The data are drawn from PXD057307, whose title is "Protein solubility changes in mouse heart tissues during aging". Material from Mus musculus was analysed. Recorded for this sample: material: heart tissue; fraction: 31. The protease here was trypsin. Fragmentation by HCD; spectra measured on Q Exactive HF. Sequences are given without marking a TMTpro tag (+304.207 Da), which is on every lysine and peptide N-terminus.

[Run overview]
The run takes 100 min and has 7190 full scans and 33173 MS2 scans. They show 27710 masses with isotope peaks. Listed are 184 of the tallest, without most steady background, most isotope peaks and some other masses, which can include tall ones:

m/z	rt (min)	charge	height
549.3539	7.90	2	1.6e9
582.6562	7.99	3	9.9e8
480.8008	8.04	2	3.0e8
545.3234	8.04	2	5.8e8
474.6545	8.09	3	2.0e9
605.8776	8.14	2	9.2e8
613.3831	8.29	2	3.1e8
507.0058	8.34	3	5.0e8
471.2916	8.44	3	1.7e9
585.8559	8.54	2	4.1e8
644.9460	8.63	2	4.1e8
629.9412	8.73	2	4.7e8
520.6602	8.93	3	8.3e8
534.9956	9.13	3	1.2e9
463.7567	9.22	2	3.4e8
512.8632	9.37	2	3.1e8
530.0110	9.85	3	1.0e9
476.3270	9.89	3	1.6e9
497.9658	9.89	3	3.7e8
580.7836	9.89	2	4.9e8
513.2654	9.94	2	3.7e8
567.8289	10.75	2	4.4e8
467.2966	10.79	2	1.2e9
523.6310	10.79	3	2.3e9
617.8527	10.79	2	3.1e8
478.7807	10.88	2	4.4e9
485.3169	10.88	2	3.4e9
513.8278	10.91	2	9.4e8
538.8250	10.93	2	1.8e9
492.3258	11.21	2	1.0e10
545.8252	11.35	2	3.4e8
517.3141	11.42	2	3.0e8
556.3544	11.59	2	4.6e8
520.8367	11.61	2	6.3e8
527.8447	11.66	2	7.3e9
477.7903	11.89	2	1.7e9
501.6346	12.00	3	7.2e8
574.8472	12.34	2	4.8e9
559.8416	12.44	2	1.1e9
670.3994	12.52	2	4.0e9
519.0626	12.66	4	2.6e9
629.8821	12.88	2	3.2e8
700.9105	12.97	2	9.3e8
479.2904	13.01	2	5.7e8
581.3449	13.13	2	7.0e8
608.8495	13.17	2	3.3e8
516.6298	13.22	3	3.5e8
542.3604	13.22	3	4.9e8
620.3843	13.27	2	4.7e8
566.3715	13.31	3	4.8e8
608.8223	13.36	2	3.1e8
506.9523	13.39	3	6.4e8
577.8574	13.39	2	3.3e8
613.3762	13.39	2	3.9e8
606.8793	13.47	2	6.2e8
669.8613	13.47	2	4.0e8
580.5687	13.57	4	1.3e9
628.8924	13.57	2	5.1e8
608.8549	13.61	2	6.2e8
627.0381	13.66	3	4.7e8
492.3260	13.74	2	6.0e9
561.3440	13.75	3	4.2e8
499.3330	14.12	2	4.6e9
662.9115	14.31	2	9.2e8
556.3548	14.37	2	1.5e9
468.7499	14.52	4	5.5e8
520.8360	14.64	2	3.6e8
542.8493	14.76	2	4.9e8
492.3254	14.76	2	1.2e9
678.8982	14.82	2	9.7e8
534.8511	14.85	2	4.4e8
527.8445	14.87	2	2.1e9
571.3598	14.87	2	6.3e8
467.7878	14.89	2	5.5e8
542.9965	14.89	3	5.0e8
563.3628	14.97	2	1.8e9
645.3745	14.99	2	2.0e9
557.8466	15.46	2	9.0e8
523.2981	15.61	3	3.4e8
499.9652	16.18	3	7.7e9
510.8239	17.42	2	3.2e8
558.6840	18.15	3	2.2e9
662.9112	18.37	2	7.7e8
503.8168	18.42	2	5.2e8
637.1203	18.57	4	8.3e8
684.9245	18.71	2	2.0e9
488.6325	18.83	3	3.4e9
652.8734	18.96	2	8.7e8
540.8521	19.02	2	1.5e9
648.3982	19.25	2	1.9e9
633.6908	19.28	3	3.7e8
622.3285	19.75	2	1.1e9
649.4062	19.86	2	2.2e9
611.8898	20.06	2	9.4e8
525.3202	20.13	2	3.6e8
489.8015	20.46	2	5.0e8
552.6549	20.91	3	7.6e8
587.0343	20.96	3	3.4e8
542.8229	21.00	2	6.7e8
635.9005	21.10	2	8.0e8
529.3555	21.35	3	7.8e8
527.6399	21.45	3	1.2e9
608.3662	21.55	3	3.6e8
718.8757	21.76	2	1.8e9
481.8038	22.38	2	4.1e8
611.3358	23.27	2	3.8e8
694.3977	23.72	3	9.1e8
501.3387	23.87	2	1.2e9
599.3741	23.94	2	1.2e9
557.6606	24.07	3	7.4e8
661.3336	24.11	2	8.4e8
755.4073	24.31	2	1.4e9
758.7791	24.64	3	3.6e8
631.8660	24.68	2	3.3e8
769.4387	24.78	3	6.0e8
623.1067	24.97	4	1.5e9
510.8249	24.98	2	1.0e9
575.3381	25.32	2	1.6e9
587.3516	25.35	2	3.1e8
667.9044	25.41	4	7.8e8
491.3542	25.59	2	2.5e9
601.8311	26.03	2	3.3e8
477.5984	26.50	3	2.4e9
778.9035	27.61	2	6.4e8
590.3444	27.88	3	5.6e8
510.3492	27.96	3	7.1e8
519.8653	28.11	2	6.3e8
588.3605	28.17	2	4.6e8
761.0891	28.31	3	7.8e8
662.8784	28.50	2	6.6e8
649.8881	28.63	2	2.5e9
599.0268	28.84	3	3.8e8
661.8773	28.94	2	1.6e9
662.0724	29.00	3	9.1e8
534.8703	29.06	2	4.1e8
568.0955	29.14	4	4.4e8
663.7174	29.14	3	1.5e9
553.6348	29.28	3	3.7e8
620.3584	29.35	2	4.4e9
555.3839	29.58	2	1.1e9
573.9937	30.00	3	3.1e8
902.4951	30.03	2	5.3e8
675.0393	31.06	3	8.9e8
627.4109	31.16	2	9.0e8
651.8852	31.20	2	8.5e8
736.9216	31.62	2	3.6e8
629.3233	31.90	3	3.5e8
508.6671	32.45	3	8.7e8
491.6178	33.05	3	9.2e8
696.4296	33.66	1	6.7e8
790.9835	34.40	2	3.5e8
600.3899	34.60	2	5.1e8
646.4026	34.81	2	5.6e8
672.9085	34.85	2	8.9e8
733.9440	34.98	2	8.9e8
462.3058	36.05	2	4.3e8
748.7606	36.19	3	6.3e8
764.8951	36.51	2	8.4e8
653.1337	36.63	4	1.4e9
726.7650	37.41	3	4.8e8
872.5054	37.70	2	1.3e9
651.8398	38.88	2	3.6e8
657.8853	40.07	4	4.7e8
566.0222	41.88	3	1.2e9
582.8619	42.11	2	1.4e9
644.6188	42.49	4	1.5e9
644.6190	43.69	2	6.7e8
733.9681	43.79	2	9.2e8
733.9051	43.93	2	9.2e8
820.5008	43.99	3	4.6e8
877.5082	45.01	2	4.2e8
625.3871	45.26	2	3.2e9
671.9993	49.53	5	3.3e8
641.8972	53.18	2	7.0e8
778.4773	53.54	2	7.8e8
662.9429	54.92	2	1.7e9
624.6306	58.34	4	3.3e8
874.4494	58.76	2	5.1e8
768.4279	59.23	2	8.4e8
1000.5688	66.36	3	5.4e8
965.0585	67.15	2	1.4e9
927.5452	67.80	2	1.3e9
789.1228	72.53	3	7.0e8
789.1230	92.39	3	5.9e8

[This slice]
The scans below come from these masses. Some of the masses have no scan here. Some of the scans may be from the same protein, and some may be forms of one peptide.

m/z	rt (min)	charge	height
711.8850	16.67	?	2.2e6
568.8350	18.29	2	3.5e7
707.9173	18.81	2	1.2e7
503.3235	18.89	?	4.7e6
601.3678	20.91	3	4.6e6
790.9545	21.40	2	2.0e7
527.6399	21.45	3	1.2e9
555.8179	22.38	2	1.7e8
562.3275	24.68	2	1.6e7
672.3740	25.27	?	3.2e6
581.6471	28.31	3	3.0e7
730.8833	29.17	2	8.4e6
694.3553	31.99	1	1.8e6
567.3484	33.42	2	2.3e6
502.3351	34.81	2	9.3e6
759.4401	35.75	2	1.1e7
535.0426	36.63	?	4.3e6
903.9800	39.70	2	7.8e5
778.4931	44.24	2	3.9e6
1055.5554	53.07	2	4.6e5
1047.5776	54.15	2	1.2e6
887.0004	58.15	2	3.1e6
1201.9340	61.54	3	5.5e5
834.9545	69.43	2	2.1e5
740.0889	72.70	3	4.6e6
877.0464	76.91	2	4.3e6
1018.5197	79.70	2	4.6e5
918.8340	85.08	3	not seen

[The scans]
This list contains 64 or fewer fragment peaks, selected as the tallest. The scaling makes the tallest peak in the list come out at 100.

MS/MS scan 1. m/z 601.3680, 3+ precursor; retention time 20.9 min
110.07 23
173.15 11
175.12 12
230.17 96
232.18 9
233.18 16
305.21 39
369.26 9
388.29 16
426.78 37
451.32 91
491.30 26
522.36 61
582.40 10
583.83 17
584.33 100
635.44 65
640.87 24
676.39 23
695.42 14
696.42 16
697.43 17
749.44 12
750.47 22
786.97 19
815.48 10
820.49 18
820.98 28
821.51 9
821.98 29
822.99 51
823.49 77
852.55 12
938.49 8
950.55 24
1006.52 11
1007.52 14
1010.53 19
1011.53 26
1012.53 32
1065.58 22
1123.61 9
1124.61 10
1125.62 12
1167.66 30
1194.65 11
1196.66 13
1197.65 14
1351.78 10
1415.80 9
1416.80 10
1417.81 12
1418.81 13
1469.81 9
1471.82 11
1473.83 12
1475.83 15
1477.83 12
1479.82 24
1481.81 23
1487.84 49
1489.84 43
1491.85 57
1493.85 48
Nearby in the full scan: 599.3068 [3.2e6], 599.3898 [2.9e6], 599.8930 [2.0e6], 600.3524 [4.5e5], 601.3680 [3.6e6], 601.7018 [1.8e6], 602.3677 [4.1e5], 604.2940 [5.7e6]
Interpretation: KDEADLAK
Match confidence: very strong, 99%
Source protein: ATP-dependent RNA helicase DHX29 (Dhx29, Q6PGC1)
Peak labels: 451.32: y1; 522.36: y2; 635.44: y3; 750.47: y4; 821.51: y5; 950.55: y6; 1065.58: y7; 369.26: b1(2+); 852.55: b2; 426.78: b2(2+); 491.30: b3(2+); 1167.66: b5; 584.33: b5(2+); 640.87: b6(2+); 1351.78: b7; 676.39: b7(2+); 305.21: whole tag

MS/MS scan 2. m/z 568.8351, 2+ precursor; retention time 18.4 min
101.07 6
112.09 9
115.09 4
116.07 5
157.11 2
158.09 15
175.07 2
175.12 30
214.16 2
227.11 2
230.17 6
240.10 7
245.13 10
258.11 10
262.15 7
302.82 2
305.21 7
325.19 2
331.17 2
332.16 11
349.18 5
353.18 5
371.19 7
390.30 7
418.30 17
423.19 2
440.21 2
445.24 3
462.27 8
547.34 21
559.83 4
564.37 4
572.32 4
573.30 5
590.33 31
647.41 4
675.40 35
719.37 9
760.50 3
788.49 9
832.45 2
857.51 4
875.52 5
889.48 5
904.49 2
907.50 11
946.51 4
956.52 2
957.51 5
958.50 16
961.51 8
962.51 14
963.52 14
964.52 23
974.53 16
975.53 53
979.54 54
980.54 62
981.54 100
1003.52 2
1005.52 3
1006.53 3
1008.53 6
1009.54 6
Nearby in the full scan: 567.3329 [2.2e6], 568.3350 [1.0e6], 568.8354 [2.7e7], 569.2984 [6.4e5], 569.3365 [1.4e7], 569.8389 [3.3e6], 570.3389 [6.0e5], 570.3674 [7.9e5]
Interpretation: IEQLSSR
Match confidence: very strong, 99%
Source protein: Endoribonuclease LACTB2 (Lactb2, Q99KR3)
Peak labels: 175.12: y1; 262.15: y2; 349.18: y3; 462.27: y4; 590.33: y5; 719.37: y6; 418.30: b1; 547.34: b2; 675.40: b3; 788.49: b4; 875.52: b5; 157.11: y1-18; 158.09: y1-17; 245.13: y2-17; 331.17: y3-18; 332.16: y3-17; 445.24: y4-17; 572.32: y5-18; 573.30: y5-17; 857.51: b5-18; 390.30: a1; 647.41: a3; 760.50: a4; 559.83: parent-18(2+); 353.18: int EQL-18; 371.19: int EQL; 101.07: imm(Q); 112.09: imm(R-17); 305.21: whole tag

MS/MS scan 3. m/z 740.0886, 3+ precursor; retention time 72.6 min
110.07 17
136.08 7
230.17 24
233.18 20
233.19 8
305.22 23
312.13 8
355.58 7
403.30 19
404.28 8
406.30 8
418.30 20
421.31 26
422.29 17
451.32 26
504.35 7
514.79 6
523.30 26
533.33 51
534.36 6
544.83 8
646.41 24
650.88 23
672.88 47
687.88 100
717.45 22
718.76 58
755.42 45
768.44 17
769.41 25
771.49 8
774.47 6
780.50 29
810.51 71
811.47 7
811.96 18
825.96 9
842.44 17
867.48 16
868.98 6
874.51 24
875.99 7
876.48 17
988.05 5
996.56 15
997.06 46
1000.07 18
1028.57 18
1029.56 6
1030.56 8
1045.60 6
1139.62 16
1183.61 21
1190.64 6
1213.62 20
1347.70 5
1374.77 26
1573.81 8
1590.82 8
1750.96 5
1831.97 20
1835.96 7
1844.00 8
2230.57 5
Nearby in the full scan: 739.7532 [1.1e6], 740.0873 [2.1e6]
Interpretation: LDLAGRDLADYLM(+15.99)K
Match confidence: strong, 95%
Source protein: a variant or close relative of Actin, cytoplasmic 2 (Actg1, P63260)
Peak labels: 451.32: y1; 874.51: y4; 418.30: b1; 533.33: b2; 646.41: b3; 717.45: b4; 774.47: b5; 1045.60: b7; 523.30: b7(2+); 672.88: b10(2+); 534.36: y2-64; 810.51: y4-64; 1028.57: b7-17; 514.79: b7-17(2+); 718.76: parent-64(3+); 136.08: imm(Y); 305.22: whole tag

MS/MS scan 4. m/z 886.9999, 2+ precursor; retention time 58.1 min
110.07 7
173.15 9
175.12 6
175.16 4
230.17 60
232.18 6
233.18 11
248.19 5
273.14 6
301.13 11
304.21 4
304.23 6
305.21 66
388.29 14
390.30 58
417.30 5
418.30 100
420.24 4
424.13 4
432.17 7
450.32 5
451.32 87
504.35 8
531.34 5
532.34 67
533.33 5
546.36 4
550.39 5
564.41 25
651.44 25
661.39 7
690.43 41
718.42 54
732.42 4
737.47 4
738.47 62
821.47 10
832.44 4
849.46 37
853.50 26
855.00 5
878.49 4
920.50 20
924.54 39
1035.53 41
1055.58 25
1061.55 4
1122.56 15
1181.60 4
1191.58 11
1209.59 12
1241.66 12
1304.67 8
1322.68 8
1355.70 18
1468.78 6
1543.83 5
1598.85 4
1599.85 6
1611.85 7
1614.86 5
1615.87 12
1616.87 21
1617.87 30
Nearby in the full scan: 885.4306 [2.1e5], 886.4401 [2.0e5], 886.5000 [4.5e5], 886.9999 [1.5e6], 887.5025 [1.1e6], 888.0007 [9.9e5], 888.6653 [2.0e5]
Interpretation: INWMADSSLK
Match confidence: very strong, 99%
Source protein: Malonyl-CoA decarboxylase, mitochondrial (Mlycd, Q99J39)
Peak labels: 451.32: y1; 564.41: y2; 651.44: y3; 738.47: y4; 853.50: y5; 924.54: y6; 1055.58: y7; 1241.66: y8; 1355.70: y9; 418.30: b1; 532.34: b2; 718.42: b3; 849.46: b4; 920.50: b5; 1035.53: b6; 1122.56: b7; 1209.59: b8; 1322.68: b9; 832.44: b4-17; 1191.58: b8-18; 1304.67: b9-18; 390.30: a1; 504.35: a2; 690.43: a3; 821.47: a4; 1181.60: a8; 878.49: parent-17(2+); 273.14: int NW-28; 301.13: int NW; 432.17: int NWM; 305.21: whole tag

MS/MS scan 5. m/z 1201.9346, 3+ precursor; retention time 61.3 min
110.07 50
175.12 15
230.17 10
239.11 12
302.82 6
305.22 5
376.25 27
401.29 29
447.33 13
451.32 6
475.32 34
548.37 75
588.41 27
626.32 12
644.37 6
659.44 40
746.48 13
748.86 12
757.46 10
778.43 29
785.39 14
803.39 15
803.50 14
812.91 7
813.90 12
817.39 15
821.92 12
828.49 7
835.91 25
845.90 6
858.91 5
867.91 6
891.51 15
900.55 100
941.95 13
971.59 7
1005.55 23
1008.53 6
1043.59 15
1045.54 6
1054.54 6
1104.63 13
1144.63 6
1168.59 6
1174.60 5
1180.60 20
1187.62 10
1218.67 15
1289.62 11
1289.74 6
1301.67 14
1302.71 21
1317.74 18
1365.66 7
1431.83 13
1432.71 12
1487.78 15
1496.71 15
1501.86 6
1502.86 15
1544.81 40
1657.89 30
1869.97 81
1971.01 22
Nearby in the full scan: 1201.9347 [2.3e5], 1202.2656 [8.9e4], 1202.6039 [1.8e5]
Interpretation: AVLASM(+15.99)DNENMHTPDIGGQGTTSQAIQDIIR
Match confidence: very strong, 99%
Source protein: Isocitrate dehydrogenase [NAD] subunit gamma 1, mitochondrial (Idh3g, P70404)
Peak labels: 175.12: y1; 401.29: y3; 644.37: y5; 757.46: y6; 828.49: y7; 1043.59: y9; 1144.63: y10; 1302.71: y12; 1487.78: y14; 1544.81: y15; 1657.89: y16; 1869.97: y18; 1971.01: y19; 1054.54: y20(2+); 376.25: b1; 475.32: b2; 588.41: b3; 659.44: b4; 746.48: b5; 1008.53: b7; 1365.66: b10; 1496.71: b11; 817.39: b12(2+); 867.91: b13(2+); 1045.54: y20-18(2+); 1289.62: y24-18(2+); 1187.62: b9-64; 1301.67: b10-64; 1432.71: b11-64; 858.91: b13-18(2+); 447.33: a2; 1180.60: parent-64(3+); 239.11: int HT; 110.07: imm(H); 305.22: whole tag

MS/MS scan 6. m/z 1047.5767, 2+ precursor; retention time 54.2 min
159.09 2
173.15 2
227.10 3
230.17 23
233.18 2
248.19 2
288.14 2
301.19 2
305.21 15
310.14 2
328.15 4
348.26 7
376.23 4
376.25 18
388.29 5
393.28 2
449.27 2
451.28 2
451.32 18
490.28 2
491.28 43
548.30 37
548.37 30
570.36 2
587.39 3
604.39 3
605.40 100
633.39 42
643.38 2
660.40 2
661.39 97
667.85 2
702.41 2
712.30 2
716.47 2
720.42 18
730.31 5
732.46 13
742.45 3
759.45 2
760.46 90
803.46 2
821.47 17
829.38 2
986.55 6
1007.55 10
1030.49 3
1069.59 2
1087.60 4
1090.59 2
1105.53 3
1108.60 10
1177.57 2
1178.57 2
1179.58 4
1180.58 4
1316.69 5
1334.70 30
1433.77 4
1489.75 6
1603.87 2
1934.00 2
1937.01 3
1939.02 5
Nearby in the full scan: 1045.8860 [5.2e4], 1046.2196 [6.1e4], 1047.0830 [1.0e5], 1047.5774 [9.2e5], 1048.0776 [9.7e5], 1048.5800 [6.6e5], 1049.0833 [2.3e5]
Interpretation: ADGIVPETWTDGPK
Match confidence: very strong, 99%
Source protein: Large ribosomal subunit protein uL24m (Mrpl24, Q9CQ06)
Peak labels: 451.32: y1; 548.37: y2; 605.40: y3; 720.42: y4; 821.47: y5; 1007.55: y6; 1108.60: y7; 1334.70: y9; 667.85: y9(2+); 1433.77: y10; 1603.87: y12; 376.25: b1; 491.28: b2; 548.30: b3; 661.39: b4; 760.46: b5; 986.55: b7; 1087.60: b8; 1489.75: b11; 587.39: y3-18; 702.41: y4-18; 803.46: y5-18; 1090.59: y7-18; 1316.69: y9-18; 643.38: b4-18; 742.45: b5-18; 1069.59: b8-18; 348.26: a1; 633.39: a4; 732.46: a5; 227.10: int PE; 288.14: int TW; 310.14: int PET-18; 328.15: int PET; 730.31: int PETWTD; 159.09: imm(W); 305.21: whole tag

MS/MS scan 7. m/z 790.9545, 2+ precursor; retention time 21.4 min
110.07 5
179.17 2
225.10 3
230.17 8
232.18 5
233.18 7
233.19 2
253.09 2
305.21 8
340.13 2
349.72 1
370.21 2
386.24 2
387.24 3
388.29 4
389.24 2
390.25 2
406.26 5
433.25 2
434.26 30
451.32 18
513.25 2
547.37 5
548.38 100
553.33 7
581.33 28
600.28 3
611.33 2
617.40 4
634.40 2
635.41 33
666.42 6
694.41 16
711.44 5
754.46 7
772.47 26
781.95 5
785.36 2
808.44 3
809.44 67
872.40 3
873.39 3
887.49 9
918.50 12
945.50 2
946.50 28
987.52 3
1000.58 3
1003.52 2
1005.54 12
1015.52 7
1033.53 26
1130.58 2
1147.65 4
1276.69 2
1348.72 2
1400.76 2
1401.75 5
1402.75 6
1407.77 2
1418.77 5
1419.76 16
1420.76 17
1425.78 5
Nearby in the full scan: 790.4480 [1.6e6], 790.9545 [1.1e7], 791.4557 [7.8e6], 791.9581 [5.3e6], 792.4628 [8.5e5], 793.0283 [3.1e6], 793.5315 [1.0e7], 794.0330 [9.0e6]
Interpretation: EFIDHSPK
Match confidence: very strong, 99%
Source protein: NADH dehydrogenase [ubiquinone] 1 beta subcomplex subunit 5, mitochondrial (Ndufb5, Q9CQH3)
Peak labels: 451.32: y1; 548.38: y2; 635.41: y3; 772.47: y4; 887.49: y5; 1000.58: y6; 1147.65: y7; 434.26: b1; 581.33: b2; 694.41: b3; 809.44: b4; 946.50: b5; 1033.53: b6; 1130.58: b7; 617.40: y3-18; 754.46: y4-18; 1015.52: b6-18; 406.26: a1; 553.33: a2; 666.42: a3; 918.50: a5; 1005.54: a6; 781.95: parent-18(2+); 225.10: int HS; 253.09: int DH; 340.13: int DHS; 513.25: int FIDH; 110.07: imm(H); 305.21: whole tag

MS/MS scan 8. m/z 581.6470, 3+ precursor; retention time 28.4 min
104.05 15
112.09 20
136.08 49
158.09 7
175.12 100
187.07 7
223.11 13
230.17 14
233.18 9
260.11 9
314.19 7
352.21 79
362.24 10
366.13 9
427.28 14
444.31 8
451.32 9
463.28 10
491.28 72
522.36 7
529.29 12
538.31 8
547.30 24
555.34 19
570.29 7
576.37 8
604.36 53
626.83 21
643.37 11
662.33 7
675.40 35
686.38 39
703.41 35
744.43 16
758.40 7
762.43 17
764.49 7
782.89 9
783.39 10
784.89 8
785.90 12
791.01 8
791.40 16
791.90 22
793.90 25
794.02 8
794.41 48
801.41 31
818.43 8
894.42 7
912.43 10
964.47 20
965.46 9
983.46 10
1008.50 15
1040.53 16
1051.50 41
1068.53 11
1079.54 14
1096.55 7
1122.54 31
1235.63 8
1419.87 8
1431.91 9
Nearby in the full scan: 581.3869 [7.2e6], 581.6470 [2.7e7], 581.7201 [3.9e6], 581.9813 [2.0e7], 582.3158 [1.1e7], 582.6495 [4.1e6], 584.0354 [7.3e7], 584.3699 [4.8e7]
Interpretation: GELASYDMQLRR
Match confidence: very strong, 99%
Source protein: Isocitrate dehydrogenase [NAD] subunit, mitochondrial (Idh3b, Q91VA7)
Peak labels: 175.12: y1; 444.31: y3; 703.41: y5; 352.21: y5(2+); 818.43: y6; 1068.53: y8; 570.29: y9(2+); 626.83: y10(2+); 362.24: b1; 491.28: b2; 604.36: b3; 675.40: b4; 762.43: b5; 1040.53: b7; 158.09: y1-17; 314.19: y2-17; 427.28: y3-17; 555.34: y4-17; 686.38: y5-17; 801.41: y6-17; 964.47: y7-17; 1051.50: y8-17; 1122.54: y9-17; 1235.63: y10-17; 744.43: b5-18; 463.28: a2; 576.37: a3; 260.11: int MQ; 366.13: int SYD; 529.29: int MQLR; 104.05: imm(M); 112.09: imm(R-17); 136.08: imm(Y)

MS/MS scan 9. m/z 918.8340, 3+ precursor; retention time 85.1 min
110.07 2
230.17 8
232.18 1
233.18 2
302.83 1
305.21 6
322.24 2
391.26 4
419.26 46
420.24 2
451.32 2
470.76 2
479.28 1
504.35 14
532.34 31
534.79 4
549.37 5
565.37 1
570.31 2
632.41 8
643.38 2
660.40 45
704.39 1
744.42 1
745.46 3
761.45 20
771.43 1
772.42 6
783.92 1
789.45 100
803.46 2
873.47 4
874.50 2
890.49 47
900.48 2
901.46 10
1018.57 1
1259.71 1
Interpretation: EVGNVHQAVQEAAVQLLGVEGRF
Match confidence: strong, 90%
Source protein: Phenylalanine--tRNA ligase, mitochondrial (Fars2, Q99M01)
Peak labels: 1018.57: y9; 1259.71: y12; 704.39: b4; 803.46: b5; 470.76: b6(2+); 534.79: b7(2+); 570.31: b8(2+); 783.92: b12(2+); 110.07: imm(H); 305.21: whole tag

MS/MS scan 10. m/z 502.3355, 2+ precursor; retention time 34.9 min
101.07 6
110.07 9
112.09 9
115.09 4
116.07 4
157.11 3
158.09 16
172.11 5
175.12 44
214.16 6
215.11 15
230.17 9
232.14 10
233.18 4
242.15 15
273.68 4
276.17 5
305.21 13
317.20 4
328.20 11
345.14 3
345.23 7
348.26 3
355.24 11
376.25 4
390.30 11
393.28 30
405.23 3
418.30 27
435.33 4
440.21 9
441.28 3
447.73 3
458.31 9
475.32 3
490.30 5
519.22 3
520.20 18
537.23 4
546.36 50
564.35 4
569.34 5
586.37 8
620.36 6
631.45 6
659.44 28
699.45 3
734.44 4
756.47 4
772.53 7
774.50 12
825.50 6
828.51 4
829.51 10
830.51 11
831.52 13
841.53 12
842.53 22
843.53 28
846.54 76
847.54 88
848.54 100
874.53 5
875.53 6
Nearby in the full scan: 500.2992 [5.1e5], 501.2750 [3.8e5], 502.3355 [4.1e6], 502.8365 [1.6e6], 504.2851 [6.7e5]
Interpretation: LAGLIGR
Match confidence: weak, 50%
Could also be: LAGLLGR - weak, 50%
Source protein: Bone morphogenetic protein 7 (Bmp7, P23359) (or a close relative)
Peak labels (first sequence): 175.12: y1; 232.14: y2; 345.23: y3; 458.31: y4; 586.37: y6; 418.30: b1; 546.36: b3; 659.44: b4; 772.53: b5; 157.11: y1-18; 158.09: y1-17; 215.11: y2-17; 328.20: y3-17; 441.28: y4-17; 569.34: y6-17; 390.30: a1; 631.45: a4; 242.15: int AGL; 355.24: int AGLI; 112.09: imm(R-17); 305.21: whole tag

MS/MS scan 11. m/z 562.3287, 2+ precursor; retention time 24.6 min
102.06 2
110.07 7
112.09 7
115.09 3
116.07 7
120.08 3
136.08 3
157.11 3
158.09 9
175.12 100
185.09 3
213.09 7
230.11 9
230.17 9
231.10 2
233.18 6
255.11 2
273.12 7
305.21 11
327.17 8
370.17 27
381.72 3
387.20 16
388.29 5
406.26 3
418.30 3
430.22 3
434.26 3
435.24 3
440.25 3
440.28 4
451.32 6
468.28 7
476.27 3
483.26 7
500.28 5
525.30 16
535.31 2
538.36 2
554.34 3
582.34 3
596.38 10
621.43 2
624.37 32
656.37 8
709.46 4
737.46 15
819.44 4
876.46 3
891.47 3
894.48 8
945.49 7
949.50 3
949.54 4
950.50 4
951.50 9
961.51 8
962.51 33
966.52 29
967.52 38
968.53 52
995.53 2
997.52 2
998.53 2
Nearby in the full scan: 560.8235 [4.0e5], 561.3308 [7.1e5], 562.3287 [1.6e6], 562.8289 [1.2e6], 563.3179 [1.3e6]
Interpretation: YGVLPDR
Match confidence: very strong, 98%
Source protein: Immunoglobulin-binding protein 1 (Igbp1, Q61249)
Peak labels: 175.12: y1; 387.20: y3; 500.28: y4; 656.37: y6; 468.28: b1; 525.30: b2; 624.37: b3; 737.46: b4; 949.54: b6; 157.11: y1-18; 158.09: y1-17; 273.12: y2-17; 370.17: y3-17; 483.26: y4-17; 440.28: a1; 596.38: a3; 709.46: a4; 185.09: int PD-28; 213.09: int PD; 112.09: imm(R-17); 136.08: imm(Y); 305.21: whole tag

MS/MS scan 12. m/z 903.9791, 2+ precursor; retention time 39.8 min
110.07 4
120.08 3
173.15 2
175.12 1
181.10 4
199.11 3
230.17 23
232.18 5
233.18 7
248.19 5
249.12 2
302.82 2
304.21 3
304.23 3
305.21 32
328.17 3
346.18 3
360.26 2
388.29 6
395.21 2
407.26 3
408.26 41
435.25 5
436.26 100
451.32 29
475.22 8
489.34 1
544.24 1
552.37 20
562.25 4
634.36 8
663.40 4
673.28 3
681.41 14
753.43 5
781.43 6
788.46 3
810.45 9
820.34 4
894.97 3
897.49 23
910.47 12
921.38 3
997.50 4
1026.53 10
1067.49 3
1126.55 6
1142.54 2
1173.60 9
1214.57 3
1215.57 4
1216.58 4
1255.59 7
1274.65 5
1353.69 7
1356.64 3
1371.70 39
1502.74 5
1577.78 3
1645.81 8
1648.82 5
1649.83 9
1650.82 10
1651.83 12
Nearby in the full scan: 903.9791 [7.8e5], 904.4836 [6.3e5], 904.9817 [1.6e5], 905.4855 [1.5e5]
Interpretation: MPTFESEETK
Match confidence: very strong, 99%
Source protein: Striatin-3 (Strn3, Q9ERG2)
Peak labels: 451.32: y1; 552.37: y2; 681.41: y3; 810.45: y4; 897.49: y5; 1026.53: y6; 1173.60: y7; 1274.65: y8; 1371.70: y9; 436.26: b1; 634.36: b3; 781.43: b4; 910.47: b5; 997.50: b6; 1126.55: b7; 1255.59: b8; 1356.64: b9; 663.40: y3-18; 1353.69: y9-18; 408.26: a1; 753.43: a4; 894.97: parent-18(2+); 181.10: int PT-18; 199.11: int PT; 249.12: int TF; 328.17: int PTF-18; 346.18: int PTF; 475.22: int PTFE; 562.25: int PTFES; 120.08: imm(F); 305.21: whole tag

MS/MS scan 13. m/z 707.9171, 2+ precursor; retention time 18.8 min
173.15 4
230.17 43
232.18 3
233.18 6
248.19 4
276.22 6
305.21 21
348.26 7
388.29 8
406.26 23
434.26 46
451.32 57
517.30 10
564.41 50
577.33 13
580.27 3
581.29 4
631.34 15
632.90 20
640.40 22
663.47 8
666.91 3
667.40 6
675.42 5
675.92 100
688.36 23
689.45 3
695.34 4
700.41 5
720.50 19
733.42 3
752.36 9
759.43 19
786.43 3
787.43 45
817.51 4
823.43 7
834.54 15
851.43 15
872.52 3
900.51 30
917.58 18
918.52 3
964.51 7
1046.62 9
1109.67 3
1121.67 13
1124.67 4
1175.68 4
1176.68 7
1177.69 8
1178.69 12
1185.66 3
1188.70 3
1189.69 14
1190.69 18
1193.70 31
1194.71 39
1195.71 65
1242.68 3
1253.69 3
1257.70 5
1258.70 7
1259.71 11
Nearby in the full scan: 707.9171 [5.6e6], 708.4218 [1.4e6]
Interpretation: EM(+15.99)NGVLK
Match confidence: very strong, 99%
Source protein: Malonyl-CoA decarboxylase, mitochondrial (Mlycd, Q99J39)
Peak labels: 451.32: y1; 564.41: y2; 663.47: y3; 720.50: y4; 834.54: y5; 434.26: b1; 581.29: b2; 695.34: b3; 752.36: b4; 851.43: b5; 964.51: b6; 817.51: y5-17; 917.58: y6-64; 517.30: b2-64; 631.34: b3-64; 688.36: b4-64; 787.43: b5-64; 900.51: b6-64; 406.26: a1; 823.43: a5; 675.92: parent-64(2+); 305.21: whole tag

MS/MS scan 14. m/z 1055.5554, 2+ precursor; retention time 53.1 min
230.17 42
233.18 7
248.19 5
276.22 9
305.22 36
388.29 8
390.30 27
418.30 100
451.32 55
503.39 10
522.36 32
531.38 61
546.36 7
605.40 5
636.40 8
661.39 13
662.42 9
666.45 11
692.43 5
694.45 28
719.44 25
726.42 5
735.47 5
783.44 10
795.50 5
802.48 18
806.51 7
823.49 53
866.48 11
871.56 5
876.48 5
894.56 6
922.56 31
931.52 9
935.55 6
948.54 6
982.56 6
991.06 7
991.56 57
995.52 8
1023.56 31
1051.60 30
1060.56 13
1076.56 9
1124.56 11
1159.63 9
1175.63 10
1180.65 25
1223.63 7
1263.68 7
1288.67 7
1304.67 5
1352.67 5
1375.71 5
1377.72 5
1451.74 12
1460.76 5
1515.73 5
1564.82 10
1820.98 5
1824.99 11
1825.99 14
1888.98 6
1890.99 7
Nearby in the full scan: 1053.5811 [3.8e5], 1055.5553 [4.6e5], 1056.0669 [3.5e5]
Interpretation: LIYEVEEM(+15.99)GGM(+15.99)AK
Match confidence: strong, 90%
Source protein: Methylmalonyl-CoA mutase, mitochondrial (Mmut, P16332)
Peak labels: 451.32: y1; 522.36: y2; 726.42: y4; 783.44: y5; 418.30: b1; 531.38: b2; 694.45: b3; 823.49: b4; 922.56: b5; 1051.60: b6; 1180.65: b7; 605.40: y3-64; 662.42: y4-64; 719.44: y5-64; 866.48: y6-64; 995.52: y7-64; 1124.56: y8-64; 1223.63: y9-64; 1352.67: y10-64; 1515.73: y11-64; 1263.68: b8-64; 1377.72: b10-64; 390.30: a1; 503.39: a2; 666.45: a3; 795.50: a4; 894.56: a5; 1023.56: parent-64(2+); 305.22: whole tag

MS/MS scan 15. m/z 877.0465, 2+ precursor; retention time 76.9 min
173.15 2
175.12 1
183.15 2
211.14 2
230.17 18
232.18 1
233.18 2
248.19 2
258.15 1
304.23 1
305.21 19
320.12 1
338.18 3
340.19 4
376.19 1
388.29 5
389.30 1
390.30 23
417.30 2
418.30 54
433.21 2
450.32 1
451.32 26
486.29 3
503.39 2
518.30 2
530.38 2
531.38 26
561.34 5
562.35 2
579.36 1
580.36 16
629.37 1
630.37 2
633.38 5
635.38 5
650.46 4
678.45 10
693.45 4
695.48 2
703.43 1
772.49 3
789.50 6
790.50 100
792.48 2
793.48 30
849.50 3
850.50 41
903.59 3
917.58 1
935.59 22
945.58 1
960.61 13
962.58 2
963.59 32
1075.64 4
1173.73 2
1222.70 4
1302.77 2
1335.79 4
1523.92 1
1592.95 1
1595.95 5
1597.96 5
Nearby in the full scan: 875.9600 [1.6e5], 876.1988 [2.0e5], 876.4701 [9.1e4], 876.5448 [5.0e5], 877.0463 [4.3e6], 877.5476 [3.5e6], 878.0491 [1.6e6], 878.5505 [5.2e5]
Interpretation: ILFDGIPLEK
Match confidence: very strong, 99%
Source protein: Methylmalonyl-CoA mutase, mitochondrial (Mmut, P16332)
Peak labels: 451.32: y1; 580.36: y2; 693.45: y3; 790.50: y4; 903.59: y5; 960.61: y6; 1075.64: y7; 1222.70: y8; 1335.79: y9; 418.30: b1; 531.38: b2; 678.45: b3; 793.48: b4; 850.50: b5; 963.59: b6; 1173.73: b8; 1302.77: b9; 562.35: y2-18; 772.49: y4-18; 945.58: b6-18; 390.30: a1; 503.39: a2; 650.46: a3; 935.59: a6; 183.15: int IP-28; 211.14: int IP; 320.12: int FDG; 340.19: int PLE; 376.19: int LFD; 433.21: int LFDG; 305.21: whole tag

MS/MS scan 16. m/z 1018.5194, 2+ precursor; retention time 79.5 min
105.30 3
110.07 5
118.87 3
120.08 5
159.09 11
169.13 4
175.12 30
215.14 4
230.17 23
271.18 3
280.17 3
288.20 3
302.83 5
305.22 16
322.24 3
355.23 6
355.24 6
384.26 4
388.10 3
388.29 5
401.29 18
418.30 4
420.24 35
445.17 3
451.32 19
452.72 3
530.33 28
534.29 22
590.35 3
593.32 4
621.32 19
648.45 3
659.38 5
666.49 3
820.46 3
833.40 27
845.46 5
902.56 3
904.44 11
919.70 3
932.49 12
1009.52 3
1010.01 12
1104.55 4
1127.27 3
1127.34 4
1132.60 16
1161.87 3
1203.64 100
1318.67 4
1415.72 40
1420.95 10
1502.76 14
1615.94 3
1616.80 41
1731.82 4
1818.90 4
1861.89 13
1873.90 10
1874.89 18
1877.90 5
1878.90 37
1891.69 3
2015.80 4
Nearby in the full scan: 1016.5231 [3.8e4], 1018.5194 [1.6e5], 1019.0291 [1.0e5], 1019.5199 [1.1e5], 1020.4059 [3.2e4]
Interpretation: DNSPDALSSWEELLR
Match confidence: very strong, 99%
Source protein: Pre-B-cell leukemia transcription factor-interacting protein 1 (Pbxip1, Q3TVI8)
Peak labels: 175.12: y1; 288.20: y2; 401.29: y3; 530.33: y4; 659.38: y5; 845.46: y6; 932.49: y7; 1132.60: y9; 1203.64: y10; 1318.67: y11; 1415.72: y12; 1502.76: y13; 1616.80: y14; 420.24: b1; 534.29: b2; 621.32: b3; 833.40: b5; 904.44: b6; 1104.55: b8; 271.18: y2-17; 384.26: y3-17; 1731.82: b13-17; 593.32: a3; 1009.52: parent-18(2+); 1010.01: parent-17(2+); 445.17: int WEE; 159.09: imm(W); 305.22: whole tag

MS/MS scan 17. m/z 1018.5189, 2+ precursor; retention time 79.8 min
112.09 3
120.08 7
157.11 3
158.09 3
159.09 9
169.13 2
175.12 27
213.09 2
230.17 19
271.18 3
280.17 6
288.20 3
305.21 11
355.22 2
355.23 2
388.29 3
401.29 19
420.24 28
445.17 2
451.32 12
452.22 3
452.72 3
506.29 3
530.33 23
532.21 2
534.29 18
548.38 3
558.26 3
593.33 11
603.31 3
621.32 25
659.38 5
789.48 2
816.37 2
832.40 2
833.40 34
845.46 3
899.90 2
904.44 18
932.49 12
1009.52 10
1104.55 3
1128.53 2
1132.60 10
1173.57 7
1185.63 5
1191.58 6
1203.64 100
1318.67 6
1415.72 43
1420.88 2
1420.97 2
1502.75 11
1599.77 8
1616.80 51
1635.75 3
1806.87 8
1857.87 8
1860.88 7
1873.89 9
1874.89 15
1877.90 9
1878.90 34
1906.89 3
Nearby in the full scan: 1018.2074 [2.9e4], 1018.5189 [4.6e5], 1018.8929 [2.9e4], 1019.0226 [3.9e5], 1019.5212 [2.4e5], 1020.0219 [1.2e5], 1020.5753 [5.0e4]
Same precursor as scan 16 and at about the same time. Recurring here: that scan's y6, y7, y9, y10, y11, y12, y13 and y14.
Interpretation: DNSPDALSSWEELLR
Match confidence: very strong, 99%
Source protein: Pre-B-cell leukemia transcription factor-interacting protein 1 (Pbxip1, Q3TVI8)
Peak labels: 175.12: y1; 288.20: y2; 401.29: y3; 530.33: y4; 659.38: y5; 845.46: y6; 932.49: y7; 1132.60: y9; 1203.64: y10; 1318.67: y11; 1415.72: y12; 1502.75: y13; 1616.80: y14; 420.24: b1; 534.29: b2; 621.32: b3; 833.40: b5; 904.44: b6; 1104.55: b8; 1191.58: b9; 1635.75: b12; 157.11: y1-18; 158.09: y1-17; 271.18: y2-17; 1185.63: y10-18; 1599.77: y14-17; 603.31: b3-18; 816.37: b5-17; 1173.57: b9-18; 506.29: a2; 593.33: a3; 1009.52: parent-18(2+); 213.09: int PD; 445.17: int WEE; 532.21: int SWEE; 558.26: int WEEL; 112.09: imm(R-17); 159.09: imm(W); 305.21: whole tag

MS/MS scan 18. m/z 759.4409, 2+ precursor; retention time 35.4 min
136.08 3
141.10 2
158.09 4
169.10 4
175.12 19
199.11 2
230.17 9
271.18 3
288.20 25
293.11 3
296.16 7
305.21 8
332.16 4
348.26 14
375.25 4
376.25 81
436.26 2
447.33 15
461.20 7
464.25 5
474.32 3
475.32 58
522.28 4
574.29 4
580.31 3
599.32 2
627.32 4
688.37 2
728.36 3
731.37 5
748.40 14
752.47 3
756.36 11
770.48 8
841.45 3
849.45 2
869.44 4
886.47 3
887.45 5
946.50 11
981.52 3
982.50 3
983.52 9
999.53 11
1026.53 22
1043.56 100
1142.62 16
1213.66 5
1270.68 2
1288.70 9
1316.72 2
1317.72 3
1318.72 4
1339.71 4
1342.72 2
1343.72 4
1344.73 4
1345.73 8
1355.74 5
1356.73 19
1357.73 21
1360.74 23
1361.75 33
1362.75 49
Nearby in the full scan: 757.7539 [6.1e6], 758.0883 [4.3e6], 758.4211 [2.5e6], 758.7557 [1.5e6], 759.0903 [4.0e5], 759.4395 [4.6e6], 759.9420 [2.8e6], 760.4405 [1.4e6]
Interpretation: AVPPTPAYELR
Match confidence: very strong, 99%
Source protein: Malonyl-CoA decarboxylase, mitochondrial (Mlycd, Q99J39)
Peak labels: 175.12: y1; 288.20: y2; 580.31: y4; 748.40: y6; 849.45: y7; 946.50: y8; 1043.56: y9; 522.28: y9(2+); 1142.62: y10; 376.25: b1; 475.32: b2; 770.48: b5; 158.09: y1-17; 271.18: y2-17; 731.37: y6-17; 1026.53: y9-17; 752.47: b5-18; 348.26: a1; 447.33: a2; 141.10: int PA-28; 169.10: int PA; 199.11: int PT; 293.11: int YE; 296.16: int PPT; 332.16: int PAY; 461.20: int PAYE; 464.25: int PPTPA; 574.29: int PAYEL; 627.32: int PPTPAY; 136.08: imm(Y); 305.21: whole tag

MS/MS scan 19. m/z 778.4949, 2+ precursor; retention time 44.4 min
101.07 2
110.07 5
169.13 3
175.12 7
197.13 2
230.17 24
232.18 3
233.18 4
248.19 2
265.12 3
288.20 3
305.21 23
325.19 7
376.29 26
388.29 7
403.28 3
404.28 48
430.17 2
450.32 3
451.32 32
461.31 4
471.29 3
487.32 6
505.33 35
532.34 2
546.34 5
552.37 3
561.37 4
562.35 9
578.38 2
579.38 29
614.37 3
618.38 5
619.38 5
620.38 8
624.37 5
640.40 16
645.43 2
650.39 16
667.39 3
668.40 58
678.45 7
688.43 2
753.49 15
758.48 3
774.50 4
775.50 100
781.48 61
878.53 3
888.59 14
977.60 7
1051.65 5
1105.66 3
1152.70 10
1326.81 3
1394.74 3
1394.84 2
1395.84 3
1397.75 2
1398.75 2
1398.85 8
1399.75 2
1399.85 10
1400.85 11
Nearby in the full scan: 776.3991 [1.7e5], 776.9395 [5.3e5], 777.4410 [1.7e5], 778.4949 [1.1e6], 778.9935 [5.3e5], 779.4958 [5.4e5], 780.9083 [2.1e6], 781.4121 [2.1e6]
Interpretation: VTYLPVQK
Match confidence: very strong, 99%
Source protein: Cysteine desulfurase (Nfs1, Q9Z1J3)
Peak labels: 451.32: y1; 579.38: y2; 678.45: y3; 775.50: y4; 888.59: y5; 1051.65: y6; 1152.70: y7; 404.28: b1; 505.33: b2; 668.40: b3; 781.48: b4; 878.53: b5; 977.60: b6; 1105.66: b7; 561.37: y2-18; 562.35: y2-17; 758.48: y4-17; 487.32: b2-18; 650.39: b3-18; 376.29: a1; 640.40: a3; 753.49: a4; 169.13: int PV-28; 197.13: int PV; 265.12: int TY; 325.19: int PVQ; 101.07: imm(Q); 305.21: whole tag

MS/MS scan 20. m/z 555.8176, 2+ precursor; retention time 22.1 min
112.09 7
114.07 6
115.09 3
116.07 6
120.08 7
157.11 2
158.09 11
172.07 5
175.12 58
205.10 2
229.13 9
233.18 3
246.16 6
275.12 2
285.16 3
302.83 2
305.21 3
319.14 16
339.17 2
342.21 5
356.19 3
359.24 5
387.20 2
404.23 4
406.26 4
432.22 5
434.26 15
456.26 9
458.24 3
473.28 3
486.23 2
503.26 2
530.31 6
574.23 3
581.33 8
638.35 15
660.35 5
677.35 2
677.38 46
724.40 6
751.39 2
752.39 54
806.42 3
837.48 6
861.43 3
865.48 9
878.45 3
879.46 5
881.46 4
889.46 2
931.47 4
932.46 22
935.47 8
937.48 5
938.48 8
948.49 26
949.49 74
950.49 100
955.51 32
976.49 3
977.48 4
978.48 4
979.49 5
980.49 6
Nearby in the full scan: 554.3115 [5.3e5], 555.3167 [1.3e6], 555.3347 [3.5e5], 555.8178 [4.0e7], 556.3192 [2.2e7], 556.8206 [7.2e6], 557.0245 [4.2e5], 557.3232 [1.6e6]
Interpretation: EFGNLAR
Match confidence: very strong, 99%
Source protein: Cytochrome b-c1 complex subunit 8 (Uqcrq, Q9CQ69)
Peak labels: 175.12: y1; 246.16: y2; 359.24: y3; 473.28: y4; 530.31: y5; 677.38: y6; 434.26: b1; 581.33: b2; 638.35: b3; 752.39: b4; 865.48: b5; 157.11: y1-18; 158.09: y1-17; 229.13: y2-17; 342.21: y3-17; 456.26: y4-17; 660.35: y6-17; 406.26: a1; 724.40: a4; 837.48: a5; 285.16: int GNL; 319.14: int FGN; 356.19: int GNLA; 432.22: int FGNL; 112.09: imm(R-17); 120.08: imm(F); 305.21: whole tag

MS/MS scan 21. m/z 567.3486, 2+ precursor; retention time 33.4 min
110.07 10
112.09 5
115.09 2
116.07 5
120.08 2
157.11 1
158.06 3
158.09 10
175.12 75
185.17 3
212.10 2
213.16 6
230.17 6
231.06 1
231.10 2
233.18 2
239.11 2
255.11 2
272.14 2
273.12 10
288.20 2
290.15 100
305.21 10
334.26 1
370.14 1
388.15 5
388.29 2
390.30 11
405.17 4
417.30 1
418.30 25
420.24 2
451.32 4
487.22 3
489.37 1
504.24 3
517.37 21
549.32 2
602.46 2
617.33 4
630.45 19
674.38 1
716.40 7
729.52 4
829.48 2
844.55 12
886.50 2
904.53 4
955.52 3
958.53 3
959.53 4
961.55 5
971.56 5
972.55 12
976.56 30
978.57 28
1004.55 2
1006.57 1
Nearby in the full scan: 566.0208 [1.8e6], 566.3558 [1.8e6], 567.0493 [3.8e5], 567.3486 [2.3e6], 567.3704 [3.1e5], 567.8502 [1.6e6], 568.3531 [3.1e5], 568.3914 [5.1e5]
Interpretation: IVLVDDR
Match confidence: very strong, 99%
Source protein: Phosphoribosylformylglycinamidine synthase (Pfas, Q5SUR0)
Peak labels: 175.12: y1; 290.15: y2; 405.17: y3; 504.24: y4; 617.33: y5; 716.40: y6; 418.30: b1; 517.37: b2; 630.45: b3; 729.52: b4; 844.55: b5; 157.11: y1-18; 158.09: y1-17; 272.14: y2-18; 273.12: y2-17; 388.15: y3-17; 487.22: y4-17; 390.30: a1; 489.37: a2; 602.46: a3; 185.17: int VL-28; 213.16: int VL; 231.06: int DD; 112.09: imm(R-17); 305.21: whole tag

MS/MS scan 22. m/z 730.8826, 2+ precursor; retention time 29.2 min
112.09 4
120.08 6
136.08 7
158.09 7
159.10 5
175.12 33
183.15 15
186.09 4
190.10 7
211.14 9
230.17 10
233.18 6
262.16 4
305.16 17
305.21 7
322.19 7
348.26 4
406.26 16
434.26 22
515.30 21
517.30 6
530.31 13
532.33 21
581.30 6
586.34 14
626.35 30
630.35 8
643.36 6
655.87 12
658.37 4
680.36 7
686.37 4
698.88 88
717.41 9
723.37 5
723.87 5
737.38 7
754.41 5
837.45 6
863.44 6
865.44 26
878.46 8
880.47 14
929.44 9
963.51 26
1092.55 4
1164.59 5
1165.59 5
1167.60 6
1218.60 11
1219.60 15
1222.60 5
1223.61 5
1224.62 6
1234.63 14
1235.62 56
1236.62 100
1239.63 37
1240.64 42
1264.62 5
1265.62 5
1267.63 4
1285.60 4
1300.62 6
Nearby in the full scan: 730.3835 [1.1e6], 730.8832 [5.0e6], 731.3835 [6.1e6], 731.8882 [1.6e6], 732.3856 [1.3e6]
Interpretation: EM(+15.99)YGQPIFR
Match confidence: very strong, 99%
Source protein: Sodium/calcium exchanger 1 (Slc8a1, P70414)
Peak labels: 175.12: y1; 322.19: y2; 532.33: y4; 717.41: y6; 880.47: y7; 434.26: b1; 581.30: b2; 929.44: b5; 158.09: y1-17; 305.16: y2-17; 515.30: y4-17; 643.36: y5-17; 863.44: y7-17; 963.51: y8-64; 517.30: b2-64; 680.36: b3-64; 737.38: b4-64; 865.44: b5-64; 406.26: a1; 698.88: parent-64(2+); 112.09: imm(R-17); 120.08: imm(F); 136.08: imm(Y); 305.21: whole tag

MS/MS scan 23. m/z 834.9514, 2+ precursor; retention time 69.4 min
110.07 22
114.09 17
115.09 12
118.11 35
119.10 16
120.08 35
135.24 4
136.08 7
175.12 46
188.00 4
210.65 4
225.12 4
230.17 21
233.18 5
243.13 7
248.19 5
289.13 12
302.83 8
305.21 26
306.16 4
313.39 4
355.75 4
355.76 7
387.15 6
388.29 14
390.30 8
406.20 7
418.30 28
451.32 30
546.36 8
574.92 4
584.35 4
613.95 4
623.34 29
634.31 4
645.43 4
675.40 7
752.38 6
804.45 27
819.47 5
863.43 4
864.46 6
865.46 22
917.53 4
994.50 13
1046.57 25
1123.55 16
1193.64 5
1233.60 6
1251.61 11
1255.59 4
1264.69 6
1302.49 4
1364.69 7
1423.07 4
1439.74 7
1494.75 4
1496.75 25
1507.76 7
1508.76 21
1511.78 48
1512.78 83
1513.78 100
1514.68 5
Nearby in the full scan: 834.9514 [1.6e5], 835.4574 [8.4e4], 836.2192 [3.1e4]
Interpretation: LQEELEFAVMR
Match confidence: very strong, 99%
Source protein: Transforming, acidic coiled-coil containing protein 2 (Tacc2, E9Q8T1)
Peak labels: 175.12: y1; 306.16: y2; 623.34: y5; 752.38: y6; 865.46: y7; 994.50: y8; 1123.55: y9; 1251.61: y10; 418.30: b1; 546.36: b2; 675.40: b3; 804.45: b4; 917.53: b5; 1046.57: b6; 1193.64: b7; 1264.69: b8; 289.13: y2-17; 1233.60: y10-18; 390.30: a1; 387.15: int QEE; 120.08: imm(F); 305.21: whole tag

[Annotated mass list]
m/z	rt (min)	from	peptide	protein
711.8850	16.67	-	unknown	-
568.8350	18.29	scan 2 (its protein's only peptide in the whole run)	IEQLSSR	Lactb2 (rests on one peptide)
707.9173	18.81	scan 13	EM(+15.99)NGVLK	Mlycd
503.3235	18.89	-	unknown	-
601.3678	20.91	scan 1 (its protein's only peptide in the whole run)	KDEADLAK	Dhx29 (rests on one peptide)
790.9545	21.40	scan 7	EFIDHSPK	Ndufb5
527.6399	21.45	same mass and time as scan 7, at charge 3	EFIDHSPK	Ndufb5
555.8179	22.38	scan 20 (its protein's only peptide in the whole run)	EFGNLAR	Uqcrq (rests on one peptide)
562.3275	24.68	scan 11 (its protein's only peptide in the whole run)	YGVLPDR	Igbp1 (rests on one peptide)
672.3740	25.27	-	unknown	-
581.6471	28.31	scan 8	GELASYDMQLRR	Idh3b
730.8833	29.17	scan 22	EM(+15.99)YGQPIFR	Slc8a1
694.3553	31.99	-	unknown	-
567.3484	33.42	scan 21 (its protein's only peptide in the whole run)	IVLVDDR	Pfas (rests on one peptide)
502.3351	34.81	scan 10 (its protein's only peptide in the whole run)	LAGLIGR (I or L uncertain)	Bmp7 (or a close relative) (rests on one peptide)
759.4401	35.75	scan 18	AVPPTPAYELR	Mlycd
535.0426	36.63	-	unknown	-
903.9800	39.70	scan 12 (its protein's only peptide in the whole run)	MPTFESEETK	Strn3 (rests on one peptide)
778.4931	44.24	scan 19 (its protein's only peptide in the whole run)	VTYLPVQK	Nfs1 (rests on one peptide)
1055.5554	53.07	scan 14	LIYEVEEM(+15.99)GGM(+15.99)AK	Mmut
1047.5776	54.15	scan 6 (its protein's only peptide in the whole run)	ADGIVPETWTDGPK	Mrpl24 (rests on one peptide)
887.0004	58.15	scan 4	INWMADSSLK	Mlycd
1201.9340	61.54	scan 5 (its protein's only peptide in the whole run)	AVLASM(+15.99)DNENMHTPDIGGQGTTSQAIQDIIR	Idh3g (rests on one peptide)
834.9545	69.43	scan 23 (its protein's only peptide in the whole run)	LQEELEFAVMR	Tacc2 (rests on one peptide)
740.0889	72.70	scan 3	LDLAGRDLADYLM(+15.99)K	a variant or close relative of Actg1
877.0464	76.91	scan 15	ILFDGIPLEK	Mmut
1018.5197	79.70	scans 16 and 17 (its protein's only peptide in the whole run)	DNSPDALSSWEELLR	Pbxip1 (rests on one peptide)
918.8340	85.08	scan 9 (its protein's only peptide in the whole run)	EVGNVHQAVQEAAVQLLGVEGRF	Fars2 (rests on one peptide)

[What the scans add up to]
- Scans 4, 13 and 18: 3 peptides of Malonyl-CoA decarboxylase, mitochondrial (Mlycd, Q99J39). These scans cover residues 46-56, 176-182 and 432-441 of its 492 residues.
- Scans 14 and 15: 2 peptides of Methylmalonyl-CoA mutase, mitochondrial (Mmut, P16332). These scans cover residues 170-179 and 443-455 of its 748 residues.